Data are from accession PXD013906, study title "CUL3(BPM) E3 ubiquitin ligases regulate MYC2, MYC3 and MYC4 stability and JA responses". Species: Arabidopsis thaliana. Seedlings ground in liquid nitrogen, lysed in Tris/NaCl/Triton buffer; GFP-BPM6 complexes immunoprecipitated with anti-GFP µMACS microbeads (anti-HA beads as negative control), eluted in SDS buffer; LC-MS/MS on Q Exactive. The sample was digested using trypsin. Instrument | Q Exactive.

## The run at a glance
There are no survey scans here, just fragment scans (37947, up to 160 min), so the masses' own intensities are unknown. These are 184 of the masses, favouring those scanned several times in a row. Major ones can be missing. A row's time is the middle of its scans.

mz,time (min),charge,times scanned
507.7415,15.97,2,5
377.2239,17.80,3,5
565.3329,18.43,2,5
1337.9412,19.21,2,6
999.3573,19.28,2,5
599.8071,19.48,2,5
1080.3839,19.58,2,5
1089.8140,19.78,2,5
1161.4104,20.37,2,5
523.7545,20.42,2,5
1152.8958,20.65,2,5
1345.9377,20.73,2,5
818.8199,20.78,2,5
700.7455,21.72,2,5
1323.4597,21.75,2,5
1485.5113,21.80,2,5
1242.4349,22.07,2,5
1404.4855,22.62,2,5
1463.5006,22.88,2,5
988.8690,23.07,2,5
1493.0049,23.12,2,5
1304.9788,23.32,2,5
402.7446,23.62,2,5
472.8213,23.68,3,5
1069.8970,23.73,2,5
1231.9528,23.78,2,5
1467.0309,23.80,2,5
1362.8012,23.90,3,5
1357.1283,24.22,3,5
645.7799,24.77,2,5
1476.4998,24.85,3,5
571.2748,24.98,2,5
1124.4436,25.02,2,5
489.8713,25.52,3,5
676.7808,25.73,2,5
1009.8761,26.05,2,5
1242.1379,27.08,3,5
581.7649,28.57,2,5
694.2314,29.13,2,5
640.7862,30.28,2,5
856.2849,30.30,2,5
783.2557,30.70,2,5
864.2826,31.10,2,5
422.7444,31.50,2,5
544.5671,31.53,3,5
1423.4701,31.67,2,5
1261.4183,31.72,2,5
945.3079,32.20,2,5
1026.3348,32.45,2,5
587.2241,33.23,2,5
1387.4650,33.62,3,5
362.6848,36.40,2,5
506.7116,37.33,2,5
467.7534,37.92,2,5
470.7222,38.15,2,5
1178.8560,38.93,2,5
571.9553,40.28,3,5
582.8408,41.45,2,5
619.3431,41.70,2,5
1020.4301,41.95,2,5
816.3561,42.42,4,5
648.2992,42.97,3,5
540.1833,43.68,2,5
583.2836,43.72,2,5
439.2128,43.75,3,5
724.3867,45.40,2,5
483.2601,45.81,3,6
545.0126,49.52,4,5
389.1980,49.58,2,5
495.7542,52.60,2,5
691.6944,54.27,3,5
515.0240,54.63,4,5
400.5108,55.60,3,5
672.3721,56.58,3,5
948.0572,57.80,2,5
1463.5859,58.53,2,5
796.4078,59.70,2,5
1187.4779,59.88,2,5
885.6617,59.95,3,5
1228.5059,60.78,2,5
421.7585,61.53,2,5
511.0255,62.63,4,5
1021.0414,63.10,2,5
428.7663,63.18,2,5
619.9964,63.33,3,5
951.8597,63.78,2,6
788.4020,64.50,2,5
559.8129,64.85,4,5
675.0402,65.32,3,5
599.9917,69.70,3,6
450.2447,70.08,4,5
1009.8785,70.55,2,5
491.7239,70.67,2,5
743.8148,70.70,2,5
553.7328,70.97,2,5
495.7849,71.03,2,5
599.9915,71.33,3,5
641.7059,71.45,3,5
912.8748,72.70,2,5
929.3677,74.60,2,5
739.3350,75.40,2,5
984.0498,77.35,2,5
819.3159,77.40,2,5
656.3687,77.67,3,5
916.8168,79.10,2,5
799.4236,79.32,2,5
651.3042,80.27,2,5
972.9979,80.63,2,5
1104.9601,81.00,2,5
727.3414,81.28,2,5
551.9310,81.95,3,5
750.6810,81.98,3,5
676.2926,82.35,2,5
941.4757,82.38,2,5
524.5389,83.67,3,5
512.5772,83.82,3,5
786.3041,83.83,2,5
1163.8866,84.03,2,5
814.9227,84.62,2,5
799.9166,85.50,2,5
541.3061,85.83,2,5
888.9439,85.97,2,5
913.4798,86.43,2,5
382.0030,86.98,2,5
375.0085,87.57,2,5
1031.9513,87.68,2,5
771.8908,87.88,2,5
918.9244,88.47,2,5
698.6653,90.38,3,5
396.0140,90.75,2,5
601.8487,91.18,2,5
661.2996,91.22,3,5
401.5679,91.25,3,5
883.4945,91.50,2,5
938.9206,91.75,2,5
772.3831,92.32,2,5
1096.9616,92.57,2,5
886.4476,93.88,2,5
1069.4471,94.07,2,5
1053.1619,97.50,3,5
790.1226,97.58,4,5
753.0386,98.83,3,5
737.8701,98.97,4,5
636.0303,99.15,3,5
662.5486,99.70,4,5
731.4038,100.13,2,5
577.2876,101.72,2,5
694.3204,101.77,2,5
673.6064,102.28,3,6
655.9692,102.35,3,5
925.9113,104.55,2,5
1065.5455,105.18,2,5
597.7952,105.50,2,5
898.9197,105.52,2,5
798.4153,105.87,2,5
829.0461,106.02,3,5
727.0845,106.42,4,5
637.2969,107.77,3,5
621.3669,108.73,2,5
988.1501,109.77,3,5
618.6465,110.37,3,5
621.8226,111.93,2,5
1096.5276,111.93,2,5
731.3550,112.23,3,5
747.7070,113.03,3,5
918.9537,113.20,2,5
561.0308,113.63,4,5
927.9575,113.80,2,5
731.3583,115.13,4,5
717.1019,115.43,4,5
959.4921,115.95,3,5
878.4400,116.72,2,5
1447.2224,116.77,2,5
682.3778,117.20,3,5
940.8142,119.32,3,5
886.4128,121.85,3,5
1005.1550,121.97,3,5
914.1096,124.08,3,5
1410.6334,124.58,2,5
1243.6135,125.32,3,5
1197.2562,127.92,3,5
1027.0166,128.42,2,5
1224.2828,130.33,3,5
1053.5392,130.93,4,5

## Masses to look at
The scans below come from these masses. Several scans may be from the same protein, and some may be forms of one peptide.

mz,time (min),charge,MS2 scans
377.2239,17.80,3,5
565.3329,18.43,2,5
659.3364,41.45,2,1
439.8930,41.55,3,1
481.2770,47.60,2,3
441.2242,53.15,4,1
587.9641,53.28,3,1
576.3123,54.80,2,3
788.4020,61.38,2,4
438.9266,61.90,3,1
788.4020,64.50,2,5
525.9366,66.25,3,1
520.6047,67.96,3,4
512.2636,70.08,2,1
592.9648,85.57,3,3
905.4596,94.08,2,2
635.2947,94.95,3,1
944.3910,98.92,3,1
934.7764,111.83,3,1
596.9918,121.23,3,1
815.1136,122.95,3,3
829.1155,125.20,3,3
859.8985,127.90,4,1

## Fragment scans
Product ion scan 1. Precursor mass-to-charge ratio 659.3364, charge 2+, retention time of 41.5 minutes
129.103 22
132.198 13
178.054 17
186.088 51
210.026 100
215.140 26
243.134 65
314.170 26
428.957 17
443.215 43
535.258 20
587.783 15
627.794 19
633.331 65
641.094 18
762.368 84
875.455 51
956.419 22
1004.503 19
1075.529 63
Peak labels:
633.331 → y6
762.368 → y7 +E
875.455 → y8 +I
1004.503 → y9 +E
1075.529 → y10 +A
243.134 → b2 +LE
314.170 → b3 +A
443.215 → b4 +E
129.103 → y1-H2O
215.140 → a2
Interpretation: LEAEIEGSGERK
Confidence: 90%
Source protein: BAG family molecular chaperone regulator 7 (BAG7, Q9LVA0)

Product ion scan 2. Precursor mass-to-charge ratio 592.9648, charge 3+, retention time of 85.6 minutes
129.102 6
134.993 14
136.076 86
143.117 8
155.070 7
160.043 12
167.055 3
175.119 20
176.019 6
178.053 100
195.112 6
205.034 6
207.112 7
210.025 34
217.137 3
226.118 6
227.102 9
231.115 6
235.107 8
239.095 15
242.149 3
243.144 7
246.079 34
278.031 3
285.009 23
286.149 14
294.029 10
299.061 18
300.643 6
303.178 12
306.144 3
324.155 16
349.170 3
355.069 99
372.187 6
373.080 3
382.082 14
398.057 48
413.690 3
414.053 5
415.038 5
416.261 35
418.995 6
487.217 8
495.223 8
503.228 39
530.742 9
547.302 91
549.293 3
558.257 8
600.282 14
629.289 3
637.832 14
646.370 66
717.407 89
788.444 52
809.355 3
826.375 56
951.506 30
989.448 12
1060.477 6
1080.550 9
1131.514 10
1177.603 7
Peak labels:
175.119 → y1 +R
303.178 → y2 +Q
416.261 → y3 +I
547.302 → y4 +M
646.370 → y5 +V
717.407 → y6 +A
788.444 → y7 +A
951.506 → y8 +Y
1080.550 → y9 +E
1177.603 → y10 +P
637.832 → y11++ +P
243.144 → b2 +NK
372.187 → b3 +E
503.228 → b4 +M
600.282 → b5 +P
300.643 → b5++
349.170 → b6++ +P
826.375 → b7 +E
413.690 → b7++
989.448 → b8 +Y
495.223 → b8++
1060.477 → b9 +A
530.742 → b9++
1131.514 → b10 +A
286.149 → y2-NH3
226.118 → b2-NH3
809.355 → b7-NH3
195.112 → internal-PP
207.112 → internal-YA-CO
227.102 → internal-PE
231.115 → internal-VM
235.107 → internal-YA
242.149 → internal-IQ
306.144 → internal-YAA
324.155 → internal-PPE
487.217 → internal-PPEY
558.257 → internal-PPEYA
629.289 → internal-PPEYAA
136.076 → immonium Y
Interpretation: NKEMPPEYAAVMIQR
Confidence: 99%
Source protein: BAG family molecular chaperone regulator 7 (BAG7, Q9LVA0)

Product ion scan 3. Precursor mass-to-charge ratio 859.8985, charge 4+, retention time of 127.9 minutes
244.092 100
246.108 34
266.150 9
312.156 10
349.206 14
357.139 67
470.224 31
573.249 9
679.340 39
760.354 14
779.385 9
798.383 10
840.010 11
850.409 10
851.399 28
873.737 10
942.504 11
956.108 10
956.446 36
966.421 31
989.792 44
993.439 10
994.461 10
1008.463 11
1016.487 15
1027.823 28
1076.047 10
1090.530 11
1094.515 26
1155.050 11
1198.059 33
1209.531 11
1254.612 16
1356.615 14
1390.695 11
Peak labels:
349.206 → y3 +TTK
679.340 → y6 +GC[Carbamidomethyl]I
851.399 → y8 +GD
966.421 → y9 +D
1094.515 → y10 +K
1209.531 → y11 +D
1356.615 → y12 +F
1016.487 → y18++
1198.059 → y21++ +SEF
1254.612 → y22++ +I
956.108 → y25+++ +DDQ
989.792 → y26+++ +T
357.139 → b3 +[Acetyl]-ADQ
470.224 → b4 +L
244.092 → internal-DQ
Interpretation: [Acetyl]-ADQLTDDQISEFKEAFSLFDKDGDGC[Carbamidomethyl]ITTK
Confidence: 90%
Source protein: Calmodulin-2 (CAM2, P0DH97) (or a close relative)

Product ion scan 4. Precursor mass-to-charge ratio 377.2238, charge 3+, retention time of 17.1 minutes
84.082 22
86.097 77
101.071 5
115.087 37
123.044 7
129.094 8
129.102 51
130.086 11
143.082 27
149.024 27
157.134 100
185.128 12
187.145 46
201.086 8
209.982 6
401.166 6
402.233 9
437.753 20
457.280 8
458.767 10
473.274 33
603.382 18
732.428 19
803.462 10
Peak labels:
603.382 → y5
732.428 → y6 +E
803.462 → y7 +A
402.233 → y7++
437.753 → y8++ +A
473.274 → y9++ +A
185.128 → b2 +AI
129.102 → y1-H2O
130.086 → y1-NH3
157.134 → a2
115.087 → internal-AA-CO
143.082 → internal-AA
201.086 → internal-AE
401.166 → internal-AEAE
457.280 → internal-AEKK
84.082 → immonium K-NH3
86.097 → immonium L/I
Interpretation: AIAAAEAEKKK
Confidence: 99%
Source protein: BAG family molecular chaperone regulator 7 (BAG7, Q9LVA0)

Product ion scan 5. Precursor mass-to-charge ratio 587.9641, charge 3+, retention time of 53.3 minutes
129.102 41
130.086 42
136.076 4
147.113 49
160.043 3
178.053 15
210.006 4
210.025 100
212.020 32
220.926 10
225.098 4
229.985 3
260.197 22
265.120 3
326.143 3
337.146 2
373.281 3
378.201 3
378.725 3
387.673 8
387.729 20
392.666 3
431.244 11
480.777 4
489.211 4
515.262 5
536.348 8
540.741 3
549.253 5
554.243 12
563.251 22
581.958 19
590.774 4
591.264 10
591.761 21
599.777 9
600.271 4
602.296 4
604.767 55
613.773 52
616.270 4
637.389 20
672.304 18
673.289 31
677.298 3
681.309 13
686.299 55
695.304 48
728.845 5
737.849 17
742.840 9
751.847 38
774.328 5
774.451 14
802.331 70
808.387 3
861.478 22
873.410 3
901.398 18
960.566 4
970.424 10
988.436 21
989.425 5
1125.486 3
Peak labels:
147.113 → y1 +K
260.197 → y2 +I
373.281 → y3 +I
536.348 → y4 +Y
637.389 → y5 +T
774.451 → y6 +H
387.729 → y6++
861.478 → y7 +S
431.244 → y7++
480.777 → y8++ +V
616.270 → b5
673.289 → b6 +G
337.146 → b6++
802.331 → b7 +E
901.398 → b8 +V
988.436 → b9 +S
1125.486 → b10 +H
563.251 → b10++
613.773 → b11++ +T
695.304 → b12++ +Y
751.847 → b13++ +I
808.387 → b14++ +I
129.102 → y1-H2O
130.086 → y1-NH3
378.725 → y6-H2O++
392.666 → b7-H2O++
970.424 → b9-H2O
554.243 → b10-H2O++
604.767 → b11-H2O++
686.299 → b12-H2O++
742.840 → b13-H2O++
873.410 → a8
581.958 → prec-H2O+++
225.098 → internal-SH
265.120 → internal-TY
326.143 → internal-SHT
378.201 → internal-TYI
489.211 → internal-SHTY
515.262 → internal-HTYI
136.076 → immonium Y
Interpretation: SERENGEVSHTYIIK
Confidence: 99%
Source protein: BAG family molecular chaperone regulator 7 (BAG7, Q9LVA0)

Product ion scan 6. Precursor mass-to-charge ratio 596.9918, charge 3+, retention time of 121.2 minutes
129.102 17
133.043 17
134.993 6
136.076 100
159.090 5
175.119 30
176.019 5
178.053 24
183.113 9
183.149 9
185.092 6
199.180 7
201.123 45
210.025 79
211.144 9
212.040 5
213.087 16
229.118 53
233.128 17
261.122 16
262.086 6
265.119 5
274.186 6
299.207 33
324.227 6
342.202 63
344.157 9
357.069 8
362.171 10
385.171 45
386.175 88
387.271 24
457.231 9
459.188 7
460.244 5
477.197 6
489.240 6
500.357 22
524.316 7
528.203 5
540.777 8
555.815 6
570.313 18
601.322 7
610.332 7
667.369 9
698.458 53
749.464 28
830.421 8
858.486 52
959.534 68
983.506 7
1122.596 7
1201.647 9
Peak labels:
175.119 → y1 +R
274.186 → y2 +V
387.271 → y3 +I
500.357 → y4 +L
299.207 → y5++ +P
698.458 → y6 +T
858.486 → y7 +C[Carbamidomethyl]
959.534 → y8 +T
1122.596 → y9 +Y
610.332 → y10++ +P
229.118 → b2 +LD
342.202 → b3 +L
570.313 → b5 +ID
667.369 → b6 +P
830.421 → b7 +Y
1201.647 → y10-H2O
601.322 → y10-H2O++
201.123 → a2
183.149 → internal-PL-CO
185.092 → internal-DP-CO
211.144 → internal-PL
213.087 → internal-DP
233.128 → internal-PY-CO
261.122 → internal-PY
262.086 → internal-TC[Carbamidomethyl]
265.119 → internal-YT
324.227 → internal-PLI
362.171 → internal-PYT
457.231 → internal-DLID
477.197 → internal-DPYT
133.043 → immonium C(cam)
136.076 → immonium Y
Interpretation: LDLIDPYTC[Carbamidomethyl]TPLIVR
Confidence: 99%
Source protein: BAG family molecular chaperone regulator 7 (BAG7, Q9LVA0)

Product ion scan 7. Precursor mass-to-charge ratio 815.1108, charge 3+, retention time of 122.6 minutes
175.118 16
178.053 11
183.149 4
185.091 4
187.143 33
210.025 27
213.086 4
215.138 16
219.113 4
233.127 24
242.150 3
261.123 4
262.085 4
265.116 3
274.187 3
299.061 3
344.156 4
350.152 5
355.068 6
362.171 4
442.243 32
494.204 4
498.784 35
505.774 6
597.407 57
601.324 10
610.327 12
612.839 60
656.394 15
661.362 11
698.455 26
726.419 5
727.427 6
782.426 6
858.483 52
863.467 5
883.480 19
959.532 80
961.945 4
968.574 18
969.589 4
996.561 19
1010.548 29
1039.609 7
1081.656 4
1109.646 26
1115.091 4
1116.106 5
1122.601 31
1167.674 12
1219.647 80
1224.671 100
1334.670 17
Compared with scan 6, this peptide measures about 654.36 Da heavier. The peaks in common include that scan's y1, y2, y6, y7, y8, y9 and y10++. Shifted by that mass: scan 6's b2 to 883.480 (b7 here), b3 to 996.561 (b8 here), b5 to 1224.671 (b10 here).
Peak labels:
175.118 → y1 +R
274.187 → y2 +V
597.407 → y5 +PLI
698.455 → y6 +T
858.483 → y7 +C[Carbamidomethyl]
959.532 → y8 +T
1122.601 → y9 +Y
1219.647 → y10 +P
610.327 → y10++
1334.670 → y11 +D
1115.091 → y18++
215.138 → b2 +TL
883.480 → b7
442.243 → b7++
996.561 → b8 +L
498.784 → b8++
1109.646 → b9 +I
1224.671 → b10 +D
612.839 → b10++
661.362 → b11++ +P
601.324 → y10-H2O++
187.143 → a2
1081.656 → a9
185.091 → internal-DP-CO
213.086 → internal-DP
233.127 → internal-PY-CO
261.123 → internal-PY
262.085 → internal-TC[Carbamidomethyl]
265.116 → internal-YT
362.171 → internal-PYT
Interpretation: TLFHRLDLIDPYTC[Carbamidomethyl]TPLIVR
Confidence: 99%
Source protein: BAG family molecular chaperone regulator 7 (BAG7, Q9LVA0)
Apparently also in the isolation window: FAMLGAAGAIAPEILGK (2+, m/z 815.46): b2 219.113, b3 350.152, y6 656.394, y10 968.574, y11 1039.609, y13 1167.674

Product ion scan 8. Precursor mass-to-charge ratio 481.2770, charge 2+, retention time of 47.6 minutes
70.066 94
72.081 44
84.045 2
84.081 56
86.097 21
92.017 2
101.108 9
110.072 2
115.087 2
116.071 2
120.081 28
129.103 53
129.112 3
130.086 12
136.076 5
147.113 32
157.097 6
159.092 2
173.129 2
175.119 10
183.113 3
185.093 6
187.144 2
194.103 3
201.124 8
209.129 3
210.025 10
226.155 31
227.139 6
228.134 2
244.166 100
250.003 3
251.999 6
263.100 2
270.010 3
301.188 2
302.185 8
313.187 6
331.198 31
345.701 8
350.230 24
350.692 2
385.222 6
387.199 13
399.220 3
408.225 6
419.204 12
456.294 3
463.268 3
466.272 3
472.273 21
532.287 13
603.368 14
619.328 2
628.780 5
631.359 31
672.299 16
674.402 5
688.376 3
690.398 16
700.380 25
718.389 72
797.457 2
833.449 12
Peak labels:
147.113 → y1 +K
244.166 → y2 +P
331.198 → y3 +S
350.230 → y6++ +RLV
263.100 → b2 +FD
419.204 → b3 +R
532.287 → b4 +L
631.359 → b5 +V
718.389 → b6 +S
408.225 → b7++ +P
129.103 → y1-H2O
130.086 → y1-NH3
226.155 → y2-H2O
227.139 → y2-NH3
313.187 → y3-H2O
797.457 → y7-NH3
700.380 → b6-H2O
350.692 → b6-H2O++
399.220 → b7-H2O++
690.398 → a6
472.273 → prec-H2O++
157.097 → internal-SP-CO
185.093 → internal-SP
385.222 → internal-DRL
456.294 → internal-RLVS
70.066 → immonium P
72.081 → immonium V
84.081 → immonium K-NH3
86.097 → immonium L/I
101.108 → immonium K
120.081 → immonium F
129.112 → immonium R
Interpretation: FDRLVSPK
Confidence: 99%
Source protein: BAG family molecular chaperone regulator 7 (BAG7, Q9LVA0)

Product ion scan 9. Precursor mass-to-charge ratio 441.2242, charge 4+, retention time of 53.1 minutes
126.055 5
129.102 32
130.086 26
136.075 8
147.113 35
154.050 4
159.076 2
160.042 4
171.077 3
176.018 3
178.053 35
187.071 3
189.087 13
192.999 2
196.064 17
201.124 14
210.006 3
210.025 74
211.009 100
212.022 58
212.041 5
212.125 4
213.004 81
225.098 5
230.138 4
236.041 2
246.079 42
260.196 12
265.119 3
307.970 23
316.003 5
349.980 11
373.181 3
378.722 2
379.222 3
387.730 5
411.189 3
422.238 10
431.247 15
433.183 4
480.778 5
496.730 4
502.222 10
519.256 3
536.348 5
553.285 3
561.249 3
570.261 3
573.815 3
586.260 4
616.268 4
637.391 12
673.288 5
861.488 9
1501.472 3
The same neutral mass as scan 5, at another charge and at about the same time. The peaks in common include that scan's y1, y2, y4, y5, y6++, y7, y7++ and y8++.
Peak labels:
147.113 → y1 +K
260.196 → y2 +I
536.348 → y4 +YI
637.391 → y5 +T
387.730 → y6++ +H
861.488 → y7 +S
431.247 → y7++
480.778 → y8++ +V
573.815 → y10++ +GE
373.181 → b3 +SER
502.222 → b4 +E
616.268 → b5 +N
673.288 → b6 +G
129.102 → y1-H2O
130.086 → y1-NH3
378.722 → y6-H2O++
379.222 → y6-NH3++
422.238 → y7-H2O++
189.087 → a2
136.075 → immonium Y
Interpretation: SERENGEVSHTYIIK
Confidence: 99%
Source protein: BAG family molecular chaperone regulator 7 (BAG7, Q9LVA0)

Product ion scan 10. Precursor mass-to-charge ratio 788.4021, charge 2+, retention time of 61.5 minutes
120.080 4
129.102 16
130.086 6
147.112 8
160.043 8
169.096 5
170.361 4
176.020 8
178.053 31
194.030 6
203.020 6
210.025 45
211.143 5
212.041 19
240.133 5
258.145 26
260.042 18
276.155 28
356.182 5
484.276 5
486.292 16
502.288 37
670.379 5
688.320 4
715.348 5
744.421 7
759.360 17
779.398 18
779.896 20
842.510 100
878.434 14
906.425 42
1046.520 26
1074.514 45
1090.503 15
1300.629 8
Peak labels:
147.112 → y1 +K
276.155 → y2 +E
502.288 → y4 +P[Oxidation]I
670.379 → y6 +PA
688.320 → b6
759.360 → b7 +A
906.425 → b8 +F
1074.514 → b10 +PA
715.348 → b13++ +P[Oxidation]IE
129.102 → y1-H2O
130.086 → y1-NH3
258.145 → y2-H2O
484.276 → y4-H2O
878.434 → a8
1046.520 → a10
779.398 → prec-H2O++
779.896 → prec-NH3++
169.096 → internal-PA
356.182 → internal-P[Oxidation]IE
120.080 → immonium F
Interpretation: C[Carbamidomethyl]RVNSAAFPAP[Oxidation]IEK
Confidence: 35%
Next best: something else (prob. 65%)

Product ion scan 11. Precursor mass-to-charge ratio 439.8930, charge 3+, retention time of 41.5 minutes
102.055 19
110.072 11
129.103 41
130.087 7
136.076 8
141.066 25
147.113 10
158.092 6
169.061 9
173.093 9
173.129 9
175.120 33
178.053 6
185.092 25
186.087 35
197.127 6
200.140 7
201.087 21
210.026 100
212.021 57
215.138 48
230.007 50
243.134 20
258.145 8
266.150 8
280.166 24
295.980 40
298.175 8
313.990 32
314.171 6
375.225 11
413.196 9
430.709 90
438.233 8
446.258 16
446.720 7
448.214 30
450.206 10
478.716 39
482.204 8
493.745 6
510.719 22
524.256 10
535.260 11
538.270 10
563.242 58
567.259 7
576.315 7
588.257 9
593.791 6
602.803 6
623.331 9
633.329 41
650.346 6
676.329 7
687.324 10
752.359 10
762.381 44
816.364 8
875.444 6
Same neutral mass as scan 1, at another charge and at about the same time. Recurring here: that scan's b2, b3, y6, y7 and y8.
Peak labels:
147.113 → y1 +K
576.315 → y5
633.329 → y6 +G
762.381 → y7 +E
875.444 → y8 +I
438.233 → y8++
538.270 → y10++ +AE
602.803 → y11++ +E
243.134 → b2 +LE
314.171 → b3 +A
129.103 → y1-H2O
130.087 → y1-NH3
493.745 → y9-H2O++
593.791 → y11-H2O++
215.138 → a2
102.055 → immonium E
Interpretation: LEAEIEGSGERK
Confidence: 99%
Source protein: BAG family molecular chaperone regulator 7 (BAG7, Q9LVA0)

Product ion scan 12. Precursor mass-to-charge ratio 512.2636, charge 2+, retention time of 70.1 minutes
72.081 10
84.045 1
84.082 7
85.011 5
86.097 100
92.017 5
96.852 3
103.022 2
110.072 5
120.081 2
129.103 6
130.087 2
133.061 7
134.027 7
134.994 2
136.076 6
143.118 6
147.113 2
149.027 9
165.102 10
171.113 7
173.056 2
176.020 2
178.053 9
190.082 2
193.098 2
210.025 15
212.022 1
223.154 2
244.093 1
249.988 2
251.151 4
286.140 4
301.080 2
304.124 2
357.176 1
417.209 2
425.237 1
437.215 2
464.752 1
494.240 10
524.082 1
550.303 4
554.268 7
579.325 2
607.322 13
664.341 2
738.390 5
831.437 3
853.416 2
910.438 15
Peak labels:
133.061 → y1 +N
190.082 → y2 +G
304.124 → y4 +GG
417.209 → y5 +I
554.268 → y6 +H
738.390 → y8 +AL
853.416 → y9 +D
910.438 → y10 +G
171.113 → b2 +IG
286.140 → b3 +D
357.176 → b4 +A
607.322 → b6 +LH
173.056 → y2-NH3
143.118 → a2
579.325 → a6
223.154 → internal-LH-CO
244.093 → internal-GDA
251.151 → internal-LH
437.215 → internal-DALH
86.097 → immonium L/I
110.072 → immonium H
Interpretation: IGDALHIGGGN
Confidence: 99%
Source protein: Dehydrin HIRD11 (HIRD11, Q9SLJ2)

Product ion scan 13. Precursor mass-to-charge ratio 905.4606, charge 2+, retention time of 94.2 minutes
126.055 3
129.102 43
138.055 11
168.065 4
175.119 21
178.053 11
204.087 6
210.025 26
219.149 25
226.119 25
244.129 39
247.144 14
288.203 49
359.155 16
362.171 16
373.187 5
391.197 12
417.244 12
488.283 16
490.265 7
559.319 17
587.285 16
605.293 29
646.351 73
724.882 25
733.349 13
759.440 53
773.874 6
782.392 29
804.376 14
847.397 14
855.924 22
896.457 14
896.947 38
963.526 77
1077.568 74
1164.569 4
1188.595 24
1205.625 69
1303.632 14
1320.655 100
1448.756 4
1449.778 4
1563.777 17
Peak labels:
175.119 → y1 +R
288.203 → y2 +L
417.244 → y3 +E
488.283 → y4 +A
559.319 → y5 +A
646.351 → y6 +S
759.440 → y7 +I
963.526 → y9 +GF
1077.568 → y10 +N
1205.625 → y11 +Q
1320.655 → y12 +D
1448.756 → y13 +K
724.882 → y13++
1563.777 → y14 +D
782.392 → y14++
855.924 → y15++ +F
247.144 → b2 +VF
362.171 → b3 +D
490.265 → b4 +K
605.293 → b5 +D
733.349 → b6 +Q
847.397 → b7 +N
1164.569 → b10 +GFI
1188.595 → y11-NH3
1303.632 → y12-NH3
773.874 → y14-NH3++
587.285 → b5-H2O
219.149 → a2
896.457 → prec-H2O++
896.947 → prec-NH3++
244.129 → internal-DK
359.155 → internal-DKD
391.197 → internal-FDK
Interpretation: VFDKDQNGFISAAELR
Confidence: 99%
Source protein: Calmodulin-2 (CAM2, P0DH97) (or a close relative)

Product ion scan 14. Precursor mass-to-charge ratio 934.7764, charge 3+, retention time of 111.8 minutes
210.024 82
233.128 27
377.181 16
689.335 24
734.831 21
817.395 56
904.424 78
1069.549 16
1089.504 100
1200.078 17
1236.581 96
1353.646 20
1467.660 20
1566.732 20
Peak labels:
689.335 → y6
817.395 → y8 +GA
904.424 → y9 +S
1089.504 → y11 +GQ
1236.581 → y12 +F
1467.660 → b13
1566.732 → b14 +V
377.181 → internal-QTF
Interpretation: SGPYGQTFRPDNFVFGQSGAGNNWAK
Confidence: 60%
Next best: something else (prob. 40%)
Source protein: Tubulin beta-3 chain (TUBB3, Q9ASR0), if the peptide is right

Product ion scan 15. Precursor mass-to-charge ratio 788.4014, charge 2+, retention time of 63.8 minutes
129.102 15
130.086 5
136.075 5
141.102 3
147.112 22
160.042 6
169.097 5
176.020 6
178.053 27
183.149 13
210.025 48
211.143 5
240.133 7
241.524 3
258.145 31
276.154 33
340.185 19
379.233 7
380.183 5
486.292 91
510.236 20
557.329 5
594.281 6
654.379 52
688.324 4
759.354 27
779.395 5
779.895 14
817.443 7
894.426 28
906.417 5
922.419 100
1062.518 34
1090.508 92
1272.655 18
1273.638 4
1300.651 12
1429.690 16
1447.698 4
Peak labels: nothing assigned
Interpretation: unassigned

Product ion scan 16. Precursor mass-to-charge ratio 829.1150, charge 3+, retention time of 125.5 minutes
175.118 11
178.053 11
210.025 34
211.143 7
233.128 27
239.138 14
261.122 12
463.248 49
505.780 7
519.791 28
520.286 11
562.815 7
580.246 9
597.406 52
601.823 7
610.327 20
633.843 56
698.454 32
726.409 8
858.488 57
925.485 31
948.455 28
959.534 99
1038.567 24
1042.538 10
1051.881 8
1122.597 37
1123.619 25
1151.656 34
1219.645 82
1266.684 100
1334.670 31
Compared with scan 7, the neutral mass is about 42.01 Da heavier. Recurring here: scan 7's y5, y6, y7, y8, y9, y10, y10++ and y11. Shifted by that mass, divided by the ion's charge: scan 7's b7 to 925.485, b7++ to 463.248, b8 to 1038.567, b8++ to 519.791, b9 to 1151.656.
Peak labels:
175.118 → y1 +R
597.406 → y5
698.454 → y6 +T
858.488 → y7 +C[Carbamidomethyl]
959.534 → y8 +T
1122.597 → y9 +Y
1219.645 → y10 +P
610.327 → y10++
1334.670 → y11 +D
925.485 → b7
463.248 → b7++
1038.567 → b8 +L
519.791 → b8++
1151.656 → b9 +I
1266.684 → b10 +D
633.843 → b10++
239.138 → b2-H2O
211.143 → internal-PL
233.128 → internal-PY-CO
261.122 → internal-PY
Interpretation: [Acetyl]-TLFHRLDLIDPYTC[Carbamidomethyl]TPLIVR
Confidence: 99%
Source protein: BAG family molecular chaperone regulator 7 (BAG7, Q9LVA0)

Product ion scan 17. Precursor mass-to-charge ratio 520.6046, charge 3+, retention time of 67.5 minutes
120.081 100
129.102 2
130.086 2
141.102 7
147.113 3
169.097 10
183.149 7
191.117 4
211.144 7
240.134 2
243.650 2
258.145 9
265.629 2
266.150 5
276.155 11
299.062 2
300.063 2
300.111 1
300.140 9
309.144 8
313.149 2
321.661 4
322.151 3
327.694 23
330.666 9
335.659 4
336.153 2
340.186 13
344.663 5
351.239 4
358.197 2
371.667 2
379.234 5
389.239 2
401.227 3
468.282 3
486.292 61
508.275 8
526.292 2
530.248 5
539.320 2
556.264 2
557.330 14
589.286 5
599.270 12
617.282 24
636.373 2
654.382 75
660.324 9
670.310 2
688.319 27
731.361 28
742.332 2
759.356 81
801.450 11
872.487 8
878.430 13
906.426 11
Peak labels:
147.113 → y1 +K
276.155 → y2 +E
389.239 → y3 +I
486.292 → y4 +P
243.650 → y4++
557.330 → y5 +A
654.382 → y6 +P
327.694 → y6++
801.450 → y7 +F
401.227 → y7++
872.487 → y8 +A
530.248 → b4
265.629 → b4++
617.282 → b5 +S
309.144 → b5++
688.319 → b6 +A
344.663 → b6++
759.356 → b7 +A
906.426 → b8 +F
129.102 → y1-H2O
130.086 → y1-NH3
258.145 → y2-H2O
468.282 → y4-H2O
539.320 → y5-H2O
636.373 → y6-H2O
300.111 → b2-NH3
599.270 → b5-H2O
300.140 → b5-H2O++
670.310 → b6-H2O
335.659 → b6-H2O++
336.153 → b6-NH3++
742.332 → b7-NH3
371.667 → b7-NH3++
589.286 → a5
660.324 → a6
731.361 → a7
878.430 → a8
141.102 → internal-PA-CO
169.097 → internal-PA
183.149 → internal-PI-CO
211.144 → internal-PI
266.150 → internal-PAP
340.186 → internal-PIE
379.234 → internal-PAPI
508.275 → internal-PAPIE
120.081 → immonium F
Interpretation: C[Carbamidomethyl]RVNSAAFPAPIEK
Confidence: 99%

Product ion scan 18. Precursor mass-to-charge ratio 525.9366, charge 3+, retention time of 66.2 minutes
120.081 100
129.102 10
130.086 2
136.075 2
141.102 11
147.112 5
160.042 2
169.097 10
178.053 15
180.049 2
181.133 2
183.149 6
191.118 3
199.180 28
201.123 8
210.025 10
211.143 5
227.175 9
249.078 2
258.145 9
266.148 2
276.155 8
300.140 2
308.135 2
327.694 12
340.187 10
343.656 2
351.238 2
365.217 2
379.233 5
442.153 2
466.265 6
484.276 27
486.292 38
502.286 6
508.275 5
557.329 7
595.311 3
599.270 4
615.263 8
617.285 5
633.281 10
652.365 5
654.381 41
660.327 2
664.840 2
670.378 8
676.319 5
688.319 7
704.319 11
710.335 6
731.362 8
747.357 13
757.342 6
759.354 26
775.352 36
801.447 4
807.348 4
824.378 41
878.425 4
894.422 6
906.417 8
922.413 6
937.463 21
Peak labels: nothing assigned
Interpretation: unknown

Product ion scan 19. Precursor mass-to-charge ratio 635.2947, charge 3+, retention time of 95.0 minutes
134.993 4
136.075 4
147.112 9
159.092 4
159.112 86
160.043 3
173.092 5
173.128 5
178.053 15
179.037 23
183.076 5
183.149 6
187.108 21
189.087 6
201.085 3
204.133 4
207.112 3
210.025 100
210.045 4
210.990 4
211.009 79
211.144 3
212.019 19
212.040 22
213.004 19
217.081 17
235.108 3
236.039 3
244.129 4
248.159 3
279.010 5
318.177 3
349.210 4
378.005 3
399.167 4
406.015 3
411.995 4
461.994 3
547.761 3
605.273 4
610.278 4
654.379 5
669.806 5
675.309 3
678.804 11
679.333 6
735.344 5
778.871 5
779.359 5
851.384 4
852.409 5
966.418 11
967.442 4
Compared with scan 3, this peptide measures about 1532.70 Da lighter. The peaks in common include scan 3's y3, y6, y8 and y9.
Peak labels:
147.112 → y1 +K
248.159 → y2 +T
349.210 → y3 +T
679.333 → y6 +GC[Carbamidomethyl]I
851.384 → y8 +GD
966.418 → y9 +D
547.761 → y10++ +K
605.273 → y11++ +D
678.804 → y12++ +F
735.344 → y13++ +L
778.871 → y14++ +S
852.409 → y15++ +F
201.085 → b2 +EA
669.806 → y12-H2O++
183.076 → b2-H2O
173.092 → a2
Interpretation: EAFSLFDKDGDGC[Carbamidomethyl]ITTK
Confidence: 90%
Source protein: Calmodulin-2 (CAM2, P0DH97) (or a close relative)

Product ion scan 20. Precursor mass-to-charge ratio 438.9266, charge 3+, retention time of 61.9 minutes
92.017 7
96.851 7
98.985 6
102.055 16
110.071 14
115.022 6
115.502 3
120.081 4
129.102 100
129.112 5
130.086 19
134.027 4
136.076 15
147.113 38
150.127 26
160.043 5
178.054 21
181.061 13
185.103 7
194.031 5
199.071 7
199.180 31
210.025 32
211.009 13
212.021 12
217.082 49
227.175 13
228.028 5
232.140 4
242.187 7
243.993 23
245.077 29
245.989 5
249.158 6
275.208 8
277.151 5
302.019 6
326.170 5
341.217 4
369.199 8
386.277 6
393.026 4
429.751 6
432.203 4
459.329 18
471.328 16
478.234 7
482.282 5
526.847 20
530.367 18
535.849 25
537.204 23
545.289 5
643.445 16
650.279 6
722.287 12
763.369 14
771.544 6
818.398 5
Peak labels:
147.113 → y1 +K
275.208 → y2 +K
459.329 → y4 +AL
530.367 → y5 +A
643.445 → y6 +L
771.544 → y7 +K
386.277 → y7++
471.328 → y9++ +GL
535.849 → y10++ +E
245.077 → b2 +DE
129.102 → y1-H2O
130.086 → y1-NH3
526.847 → y10-H2O++
217.082 → a2
102.055 → immonium E
Interpretation: DEEGLKLAALKK
Confidence: 99%
Source protein: BAG family molecular chaperone regulator 7 (BAG7, Q9LVA0)

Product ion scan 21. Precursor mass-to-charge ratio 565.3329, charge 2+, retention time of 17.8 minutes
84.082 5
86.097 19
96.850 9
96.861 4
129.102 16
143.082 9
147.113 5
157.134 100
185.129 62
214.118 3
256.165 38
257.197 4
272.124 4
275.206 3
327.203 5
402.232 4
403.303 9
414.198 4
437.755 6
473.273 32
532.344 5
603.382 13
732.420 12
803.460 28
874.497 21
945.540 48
Same neutral mass as scan 4, in a different charge state. The peaks in common include that scan's b2, y5, y6, y7, y7++, y8++ and y9++.
Peak labels:
147.113 → y1 +K
275.206 → y2 +K
403.303 → y3 +K
532.344 → y4 +E
603.382 → y5 +A
732.420 → y6 +E
803.460 → y7 +A
402.232 → y7++
874.497 → y8 +A
437.755 → y8++
945.540 → y9 +A
473.273 → y9++
185.129 → b2 +AI
256.165 → b3 +A
327.203 → b4 +A
129.102 → y1-H2O
257.197 → y2-H2O
157.134 → a2
143.082 → internal-AA
214.118 → internal-AAA
272.124 → internal-AAE
84.082 → immonium K-NH3
86.097 → immonium L/I
Interpretation: AIAAAEAEKKK
Confidence: 99%
Source protein: BAG family molecular chaperone regulator 7 (BAG7, Q9LVA0)

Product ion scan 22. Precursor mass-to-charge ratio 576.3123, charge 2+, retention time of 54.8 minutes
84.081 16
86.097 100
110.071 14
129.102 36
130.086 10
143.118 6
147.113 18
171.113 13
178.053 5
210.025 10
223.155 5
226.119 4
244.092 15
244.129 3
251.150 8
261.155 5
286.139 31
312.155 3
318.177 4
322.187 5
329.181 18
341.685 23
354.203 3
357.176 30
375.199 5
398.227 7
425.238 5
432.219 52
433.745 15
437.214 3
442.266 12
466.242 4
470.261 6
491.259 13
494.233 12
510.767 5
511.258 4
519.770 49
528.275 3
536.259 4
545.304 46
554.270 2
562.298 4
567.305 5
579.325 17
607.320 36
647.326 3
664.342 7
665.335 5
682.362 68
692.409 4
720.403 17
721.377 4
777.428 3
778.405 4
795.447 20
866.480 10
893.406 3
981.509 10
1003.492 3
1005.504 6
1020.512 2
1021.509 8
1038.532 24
Against scan 12, this peptide measures about 128.10 Da heavier. Shared peaks include scan 12's b2, b3, b4 and b6. Shifted by that mass: that scan's y1 to 261.155 (y2 here), y2 to 318.177 (y3 here), y4 to 432.219 (y5 here), y5 to 545.304 (y6 here), y6 to 682.362 (y7 here).
Peak labels:
147.113 → y1 +K
261.155 → y2 +N
318.177 → y3 +G
375.199 → y4 +G
432.219 → y5 +G
545.304 → y6 +I
682.362 → y7 +H
341.685 → y7++
795.447 → y8 +L
398.227 → y8++
866.480 → y9 +A
433.745 → y9++
981.509 → y10 +D
491.259 → y10++
1038.532 → y11 +G
519.770 → y11++
171.113 → b2 +IG
286.139 → b3 +D
357.176 → b4 +A
470.261 → b5 +L
607.320 → b6 +H
720.403 → b7 +I
777.428 → b8 +G
1005.504 → b11 +GGN
129.102 → y1-H2O
130.086 → y1-NH3
244.129 → y2-NH3
528.275 → y6-NH3
665.335 → y7-NH3
1020.512 → y11-H2O
1021.509 → y11-NH3
510.767 → y11-H2O++
511.258 → y11-NH3++
143.118 → a2
329.181 → a4
442.266 → a5
579.325 → a6
692.409 → a7
567.305 → prec-H2O++
223.155 → internal-LH-CO
244.092 → internal-GDA
251.150 → internal-LH
322.187 → internal-ALH
437.214 → internal-DALH
84.081 → immonium K-NH3
86.097 → immonium L/I
110.071 → immonium H
Interpretation: IGDALHIGGGNK
Confidence: 99%
Source protein: Dehydrin HIRD11 (HIRD11, Q9SLJ2)

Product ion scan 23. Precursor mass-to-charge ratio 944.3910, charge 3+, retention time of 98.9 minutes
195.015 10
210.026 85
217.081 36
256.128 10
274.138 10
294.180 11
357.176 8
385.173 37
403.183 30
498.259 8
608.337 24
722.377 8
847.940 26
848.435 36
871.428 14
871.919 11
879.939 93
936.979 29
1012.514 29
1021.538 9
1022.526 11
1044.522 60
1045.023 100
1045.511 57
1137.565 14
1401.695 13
Peak labels: nothing assigned
Interpretation: no peptide assigned

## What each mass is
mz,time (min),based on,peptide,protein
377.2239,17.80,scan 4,AIAAAEAEKKK,BAG7
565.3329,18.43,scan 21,AIAAAEAEKKK,BAG7
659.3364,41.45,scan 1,LEAEIEGSGERK,BAG7
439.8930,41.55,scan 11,LEAEIEGSGERK,BAG7
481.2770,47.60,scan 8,FDRLVSPK,BAG7
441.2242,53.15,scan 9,SERENGEVSHTYIIK,BAG7
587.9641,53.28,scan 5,SERENGEVSHTYIIK,BAG7
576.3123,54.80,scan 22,IGDALHIGGGNK,HIRD11
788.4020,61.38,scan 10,C[Carbamidomethyl]RVNSAAFPAP[Oxidation]IEK (only a guess),-
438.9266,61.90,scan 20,DEEGLKLAALKK,BAG7
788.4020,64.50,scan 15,not assigned,-
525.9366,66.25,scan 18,not assigned,-
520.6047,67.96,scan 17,C[Carbamidomethyl]RVNSAAFPAPIEK,-
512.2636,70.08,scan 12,IGDALHIGGGN,HIRD11
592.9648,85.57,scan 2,NKEMPPEYAAVMIQR,BAG7
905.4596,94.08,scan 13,VFDKDQNGFISAAELR,CAM2 (or a close relative)
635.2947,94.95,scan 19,EAFSLFDKDGDGC[Carbamidomethyl]ITTK,CAM2 (or a close relative)
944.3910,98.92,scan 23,not assigned,-
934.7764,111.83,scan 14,SGPYGQTFRPDNFVFGQSGAGNNWAK (uncertain),"TUBB3, if the peptide is right"
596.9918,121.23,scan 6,LDLIDPYTC[Carbamidomethyl]TPLIVR,BAG7
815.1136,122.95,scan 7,TLFHRLDLIDPYTC[Carbamidomethyl]TPLIVR,BAG7
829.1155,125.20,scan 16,[Acetyl]-TLFHRLDLIDPYTC[Carbamidomethyl]TPLIVR,BAG7
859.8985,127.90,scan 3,[Acetyl]-ADQLTDDQISEFKEAFSLFDKDGDGC[Carbamidomethyl]ITTK,CAM2 (or a close relative)

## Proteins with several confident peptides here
- Scans 1, 2, 4, 5, 6, 7, 8, 9, 11, 16, 20 and 21: 8 peptides of BAG family molecular chaperone regulator 7 (BAG7, Q9LVA0). These scans cover residues 2-21, 103-110, 145-156, 169-180, 187-197, 213-227 and 298-312 of its 446 residues.
- Scans 3, 13 and 19: 3 peptides of Calmodulin-2 (CAM2, P0DH97). These scans cover residues 2-31 and 92-107 of its 149 residues. Each could also come from a close relative.
- Scans 12 and 22: 2 peptides of Dehydrin HIRD11 (HIRD11, Q9SLJ2). These scans cover residues 8-19 of its 98 residues.